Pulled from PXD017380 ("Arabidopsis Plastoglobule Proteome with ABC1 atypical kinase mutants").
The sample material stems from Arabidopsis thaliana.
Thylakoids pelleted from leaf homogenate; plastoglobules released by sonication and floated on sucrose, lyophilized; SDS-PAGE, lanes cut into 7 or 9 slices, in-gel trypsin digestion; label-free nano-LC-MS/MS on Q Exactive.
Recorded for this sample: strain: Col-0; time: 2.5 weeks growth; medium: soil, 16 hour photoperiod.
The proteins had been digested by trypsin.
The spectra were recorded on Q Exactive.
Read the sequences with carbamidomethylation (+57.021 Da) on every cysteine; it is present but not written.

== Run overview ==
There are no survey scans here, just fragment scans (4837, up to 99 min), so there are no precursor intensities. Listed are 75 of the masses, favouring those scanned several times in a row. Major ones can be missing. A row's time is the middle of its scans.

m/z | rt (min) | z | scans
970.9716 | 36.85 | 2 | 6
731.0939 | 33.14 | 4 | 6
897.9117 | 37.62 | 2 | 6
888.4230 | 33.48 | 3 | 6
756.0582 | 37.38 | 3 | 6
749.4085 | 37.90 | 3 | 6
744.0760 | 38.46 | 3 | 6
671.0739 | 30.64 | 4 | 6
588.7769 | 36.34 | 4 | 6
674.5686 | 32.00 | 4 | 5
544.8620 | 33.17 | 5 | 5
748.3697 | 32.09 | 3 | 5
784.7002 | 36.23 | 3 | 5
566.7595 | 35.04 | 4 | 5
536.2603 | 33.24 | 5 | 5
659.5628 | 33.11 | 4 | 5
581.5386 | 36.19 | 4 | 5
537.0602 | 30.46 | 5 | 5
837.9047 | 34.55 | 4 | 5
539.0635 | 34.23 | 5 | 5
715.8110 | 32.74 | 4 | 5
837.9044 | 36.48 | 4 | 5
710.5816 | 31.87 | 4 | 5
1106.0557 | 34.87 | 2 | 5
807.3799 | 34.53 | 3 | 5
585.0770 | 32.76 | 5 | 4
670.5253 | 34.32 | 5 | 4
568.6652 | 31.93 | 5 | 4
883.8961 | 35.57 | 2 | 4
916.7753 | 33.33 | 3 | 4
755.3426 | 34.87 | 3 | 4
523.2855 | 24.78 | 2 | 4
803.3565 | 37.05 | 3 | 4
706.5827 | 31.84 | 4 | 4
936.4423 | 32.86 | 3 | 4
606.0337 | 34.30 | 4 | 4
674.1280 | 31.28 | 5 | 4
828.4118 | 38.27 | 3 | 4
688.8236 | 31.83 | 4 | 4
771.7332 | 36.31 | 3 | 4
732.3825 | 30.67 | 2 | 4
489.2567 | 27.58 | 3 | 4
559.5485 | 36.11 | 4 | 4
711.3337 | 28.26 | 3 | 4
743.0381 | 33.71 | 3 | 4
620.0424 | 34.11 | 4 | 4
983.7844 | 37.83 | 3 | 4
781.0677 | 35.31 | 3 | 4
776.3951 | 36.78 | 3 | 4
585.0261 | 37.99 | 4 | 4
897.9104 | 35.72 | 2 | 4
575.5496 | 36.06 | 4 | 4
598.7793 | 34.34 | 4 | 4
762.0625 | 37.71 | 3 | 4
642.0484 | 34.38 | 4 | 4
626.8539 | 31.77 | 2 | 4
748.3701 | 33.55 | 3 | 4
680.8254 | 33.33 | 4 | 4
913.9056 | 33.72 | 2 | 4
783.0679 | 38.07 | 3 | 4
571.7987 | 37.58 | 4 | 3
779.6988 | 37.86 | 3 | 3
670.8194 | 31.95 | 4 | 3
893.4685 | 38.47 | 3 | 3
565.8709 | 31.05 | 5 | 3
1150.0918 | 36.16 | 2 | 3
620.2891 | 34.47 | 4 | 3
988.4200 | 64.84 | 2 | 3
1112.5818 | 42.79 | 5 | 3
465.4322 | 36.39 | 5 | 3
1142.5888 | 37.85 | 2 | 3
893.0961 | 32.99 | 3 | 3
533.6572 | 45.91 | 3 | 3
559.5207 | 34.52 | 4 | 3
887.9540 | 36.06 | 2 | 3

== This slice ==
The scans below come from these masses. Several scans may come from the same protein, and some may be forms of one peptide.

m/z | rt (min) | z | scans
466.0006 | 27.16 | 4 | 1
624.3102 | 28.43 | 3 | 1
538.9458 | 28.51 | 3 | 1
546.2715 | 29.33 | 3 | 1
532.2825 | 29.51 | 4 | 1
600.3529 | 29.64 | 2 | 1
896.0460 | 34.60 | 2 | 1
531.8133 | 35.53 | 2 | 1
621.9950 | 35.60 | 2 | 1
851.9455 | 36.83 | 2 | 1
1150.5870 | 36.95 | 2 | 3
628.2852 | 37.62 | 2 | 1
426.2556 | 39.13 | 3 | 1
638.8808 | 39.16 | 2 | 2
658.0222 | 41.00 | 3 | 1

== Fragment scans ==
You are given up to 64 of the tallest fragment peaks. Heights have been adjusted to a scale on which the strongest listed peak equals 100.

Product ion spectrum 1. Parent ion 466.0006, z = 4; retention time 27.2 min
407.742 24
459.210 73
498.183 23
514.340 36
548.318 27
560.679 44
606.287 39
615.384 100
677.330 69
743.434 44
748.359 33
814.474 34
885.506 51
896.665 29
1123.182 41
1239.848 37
Fragment matches:
mz,ion
514.340,y(5)
615.384,y(6)
743.434,y(7)
814.474,y(8)
407.742,y(8)++
885.506,y(9)
606.287,b(5)
677.330,b(6)
748.359,b(7)
548.318,y(11)-H2O++
Assignment: KSQDFAAEVAAQTAAKPK
Est. probability: 90%
Lower-ranked matches: -

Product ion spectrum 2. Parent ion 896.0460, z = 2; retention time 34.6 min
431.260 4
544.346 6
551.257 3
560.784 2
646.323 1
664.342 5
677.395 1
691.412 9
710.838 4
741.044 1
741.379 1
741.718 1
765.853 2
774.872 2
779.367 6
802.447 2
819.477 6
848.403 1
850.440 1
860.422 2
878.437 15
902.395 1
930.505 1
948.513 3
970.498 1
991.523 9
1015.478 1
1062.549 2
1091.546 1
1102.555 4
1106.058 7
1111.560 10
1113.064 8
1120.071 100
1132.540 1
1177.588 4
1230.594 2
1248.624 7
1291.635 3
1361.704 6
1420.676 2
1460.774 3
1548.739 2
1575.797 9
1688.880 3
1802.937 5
Fragment matches:
mz,ion
431.260,y(4)
544.346,y(5)
691.412,y(6)
Assignment: VLKIVVDVSFFIGNLK
Est. probability: 60%
Lower-ranked matches: -

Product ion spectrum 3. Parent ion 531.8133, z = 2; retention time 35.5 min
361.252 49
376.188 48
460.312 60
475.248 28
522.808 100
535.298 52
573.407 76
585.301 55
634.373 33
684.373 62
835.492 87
Fragment matches:
mz,ion
361.252,y(3)
460.312,y(4)
573.407,y(5)
835.492,y(7)
585.301,b(5)-H2O
684.373,b(6)-H2O
522.808,precursor-H2O++
376.188,int. DFL
Assignment: QVDFLVITK
Est. probability: 99%
Lower-ranked matches: -

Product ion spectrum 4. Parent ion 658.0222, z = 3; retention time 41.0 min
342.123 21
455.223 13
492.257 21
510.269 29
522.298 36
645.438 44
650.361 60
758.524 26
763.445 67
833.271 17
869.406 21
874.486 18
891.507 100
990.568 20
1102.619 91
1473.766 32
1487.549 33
Fragment matches:
mz,ion
522.298,y(4)
650.361,y(5)
763.445,y(6)
891.507,y(7)
990.568,y(8)
869.406,b(8)
874.486,y(7)-NH3
510.269,b(5)-H2O
Assignment: QNVSVPEDLVQIQAYLR
Est. probability: 90%
Lower-ranked matches: -

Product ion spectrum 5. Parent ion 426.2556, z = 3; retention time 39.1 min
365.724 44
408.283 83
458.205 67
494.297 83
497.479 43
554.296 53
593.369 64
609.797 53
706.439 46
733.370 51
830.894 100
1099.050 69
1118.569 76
Fragment matches:
mz,ion
494.297,y(4)
593.369,y(5)
706.439,y(6)
Assignment: LEGSAILVFVTK
Est. probability: 90%
Lower-ranked matches: -

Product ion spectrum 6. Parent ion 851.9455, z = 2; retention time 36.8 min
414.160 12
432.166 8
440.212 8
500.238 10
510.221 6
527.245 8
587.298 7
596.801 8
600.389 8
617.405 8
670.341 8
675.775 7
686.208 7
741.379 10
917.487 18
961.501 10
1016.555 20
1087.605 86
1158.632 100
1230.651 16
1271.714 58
Fragment matches:
mz,ion
917.487,y(8)
1016.555,y(9)
1087.605,y(10)
1158.632,y(11)
1271.714,y(12)
432.166,b(5)
414.160,b(5)-H2O
527.245,b(6)-H2O
Assignment: SSAGELAAVQEELALSK
Est. probability: 90%
Lower-ranked matches: -

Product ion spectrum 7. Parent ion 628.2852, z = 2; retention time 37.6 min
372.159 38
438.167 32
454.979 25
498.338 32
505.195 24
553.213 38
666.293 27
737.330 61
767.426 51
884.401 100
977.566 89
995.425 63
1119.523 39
Fragment matches:
mz,ion
553.213,y(4)
666.293,y(5)
737.330,y(6)
884.401,y(7)
995.425,y(8)-NH3
Assignment: GWQFALDMCK
Est. probability: 90%
Lower-ranked matches: -

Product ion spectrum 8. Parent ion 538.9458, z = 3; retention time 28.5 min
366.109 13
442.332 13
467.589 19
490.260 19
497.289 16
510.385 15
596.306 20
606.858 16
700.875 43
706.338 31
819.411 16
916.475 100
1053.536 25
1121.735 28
Fragment matches:
mz,ion
490.260,y(4)
706.338,y(6)
819.411,y(7)
916.475,y(8)
1053.536,y(9)
700.875,y(12)++
Assignment: DVPIHHPLSELSDR
Est. probability: 90%
Lower-ranked matches: -

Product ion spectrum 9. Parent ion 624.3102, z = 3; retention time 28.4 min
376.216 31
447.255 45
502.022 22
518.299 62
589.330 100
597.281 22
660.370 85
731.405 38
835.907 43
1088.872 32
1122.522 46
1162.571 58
Fragment matches:
mz,ion
376.216,y(3)
447.255,y(4)
518.299,y(5)
589.330,y(6)
660.370,y(7)
731.405,y(8)
1162.571,y(13)
835.907,y(17)++
1122.522,b(11)-H2O
597.281,b(12)-H2O++
Assignment: SLEELHSEAGSAAAAATQK
Est. probability: 90%
Lower-ranked matches: -

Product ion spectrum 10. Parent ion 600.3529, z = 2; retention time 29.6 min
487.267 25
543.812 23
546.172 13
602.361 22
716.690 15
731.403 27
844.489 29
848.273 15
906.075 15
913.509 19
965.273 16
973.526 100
Fragment matches:
mz,ion
602.361,y(5)
731.403,y(6)
844.489,y(7)
973.526,y(8)
487.267,y(8)++
543.812,y(9)++
Assignment: LIELEEGLKR
Est. probability: 99%
Lower-ranked matches: -

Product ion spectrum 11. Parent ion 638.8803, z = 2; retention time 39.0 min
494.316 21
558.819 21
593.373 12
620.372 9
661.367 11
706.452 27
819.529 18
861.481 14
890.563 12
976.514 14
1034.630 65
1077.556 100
Fragment matches:
mz,ion
593.373,y(5)
706.452,y(6)
819.529,y(7)
890.563,y(8)
1034.630,y(10)
Assignment: LEGSAILVFVTK
Est. probability: 90%
Lower-ranked matches: -

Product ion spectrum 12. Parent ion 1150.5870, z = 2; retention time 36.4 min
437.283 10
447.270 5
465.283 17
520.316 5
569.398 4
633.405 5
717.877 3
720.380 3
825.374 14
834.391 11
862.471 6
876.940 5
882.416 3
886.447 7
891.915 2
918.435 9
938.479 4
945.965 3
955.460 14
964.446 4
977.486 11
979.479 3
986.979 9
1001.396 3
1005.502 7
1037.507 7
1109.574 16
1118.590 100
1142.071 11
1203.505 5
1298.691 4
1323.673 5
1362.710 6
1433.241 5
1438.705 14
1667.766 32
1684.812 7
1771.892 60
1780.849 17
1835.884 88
Fragment matches: none made
Assignment: unassigned

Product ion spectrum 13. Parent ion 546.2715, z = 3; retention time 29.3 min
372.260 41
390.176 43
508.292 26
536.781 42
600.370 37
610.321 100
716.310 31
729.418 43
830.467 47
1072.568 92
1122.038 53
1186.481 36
Fragment matches:
mz,ion
372.260,y(3)
600.370,y(5)
729.418,y(6)
830.467,y(7)
1072.568,y(11)
536.781,y(11)++
610.321,y(12)++
Assignment: SSGWFGGGATEEVKPK
Est. probability: 90%
Lower-ranked matches: -

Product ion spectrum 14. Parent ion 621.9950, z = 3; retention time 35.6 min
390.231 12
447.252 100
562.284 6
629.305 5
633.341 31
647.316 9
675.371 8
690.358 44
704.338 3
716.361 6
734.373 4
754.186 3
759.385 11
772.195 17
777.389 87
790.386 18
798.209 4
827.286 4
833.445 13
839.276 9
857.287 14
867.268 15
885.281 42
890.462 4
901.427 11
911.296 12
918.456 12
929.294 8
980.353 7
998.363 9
Fragment matches:
mz,ion
447.252,y(4)
562.284,y(5)
675.371,y(6)
790.386,y(7)
918.456,y(8)
734.373,b(6)
833.445,b(7)
901.427,y(8)-NH3
716.361,b(6)-H2O
Assignment: FKEELSVLQDLDAQTK
Est. probability: 90%
Lower-ranked matches: -

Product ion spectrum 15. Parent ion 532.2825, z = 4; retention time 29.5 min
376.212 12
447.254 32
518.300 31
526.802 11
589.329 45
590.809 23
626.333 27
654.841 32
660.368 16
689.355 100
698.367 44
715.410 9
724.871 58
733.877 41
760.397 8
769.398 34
Fragment matches:
mz,ion
376.212,y(3)
447.254,y(4)
518.300,y(5)
589.329,y(6)
660.368,y(7)
590.809,b(10)++
626.333,b(11)++
654.841,b(12)++
698.367,b(13)++
733.877,b(14)++
769.398,b(15)++
689.355,b(13)-H2O++
724.871,b(14)-H2O++
760.397,b(15)-H2O++
Assignment: LK(+14.02)SLEELHSEAGSAAAAATQK
Est. probability: 10%
Lower-ranked matches: LKSLE(+14.02)ELHSEAGSAAAAATQK (10%); LKSLEE(+14.02)LHSEAGSAAAAATQK (10%); LKSLEELHSE(+14.02)AGSAAAAATQK (10%)
The doubt is over which residue is modified.

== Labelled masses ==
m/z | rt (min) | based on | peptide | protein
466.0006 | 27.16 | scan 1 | KSQDFAAEVAAQTAAKPK | PETs
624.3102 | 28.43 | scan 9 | SLEELHSEAGSAAAAATQK | WIT1/2 N-terminal helical bundle domain-containing protein (A0A178VW20)
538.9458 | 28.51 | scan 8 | DVPIHHPLSELSDR | RD29A
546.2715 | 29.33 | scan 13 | SSGWFGGGATEEVKPK | RD29A
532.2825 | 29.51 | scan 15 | LK(+14.02)SLEELHSEAGSAAAAATQK (only a guess) | WIT1/2 N-terminal helical bundle domain-containing protein (A0A178VW20), if the peptide is right
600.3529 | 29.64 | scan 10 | LIELEEGLKR | WIT1/2 N-terminal helical bundle domain-containing protein (A0A178VW20)
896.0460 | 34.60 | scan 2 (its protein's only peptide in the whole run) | VLKIVVDVSFFIGNLK (uncertain) | Isoform 2 of FBD-associated F-box protein At2g26860 (Q84X02-2), if the peptide is right (rests on one peptide)
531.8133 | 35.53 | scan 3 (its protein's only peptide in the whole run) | QVDFLVITK | GDPDL3 (rests on one peptide)
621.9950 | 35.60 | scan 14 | FKEELSVLQDLDAQTK | WIT1/2 N-terminal helical bundle domain-containing protein (A0A178VW20)
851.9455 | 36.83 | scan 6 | SSAGELAAVQEELALSK | WIT1/2 N-terminal helical bundle domain-containing protein (A0A178VW20)
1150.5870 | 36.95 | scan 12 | no label | -
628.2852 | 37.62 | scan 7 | GWQFALDMCK | GWD1
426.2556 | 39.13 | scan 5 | LEGSAILVFVTK | GWD1
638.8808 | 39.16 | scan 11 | LEGSAILVFVTK | GWD1
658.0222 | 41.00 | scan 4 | QNVSVPEDLVQIQAYLR | GWD1

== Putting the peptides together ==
- Scans 4, 5, 7 and 11: 3 peptides of Alpha-glucan water dikinase 1, chloroplastic (GWD1, Q9SAC6). These scans cover residues 207-223, 364-375 and 848-857 of its 1399 residues.
- Scans 6, 9, 10 and 14: 4 peptides of WIT1/2 N-terminal helical bundle domain-containing protein (AXX17_At2g28560, A0A178VW20). These scans cover residues 200-209, 282-298, 332-347 and 456-474 of its 1333 residues. Scan 15 may belong here too.
- Scans 8 and 13: 2 peptides of Low-temperature-induced 78 kDa protein (RD29A, Q06738). These scans cover residues 145-158 and 672-687 of its 710 residues.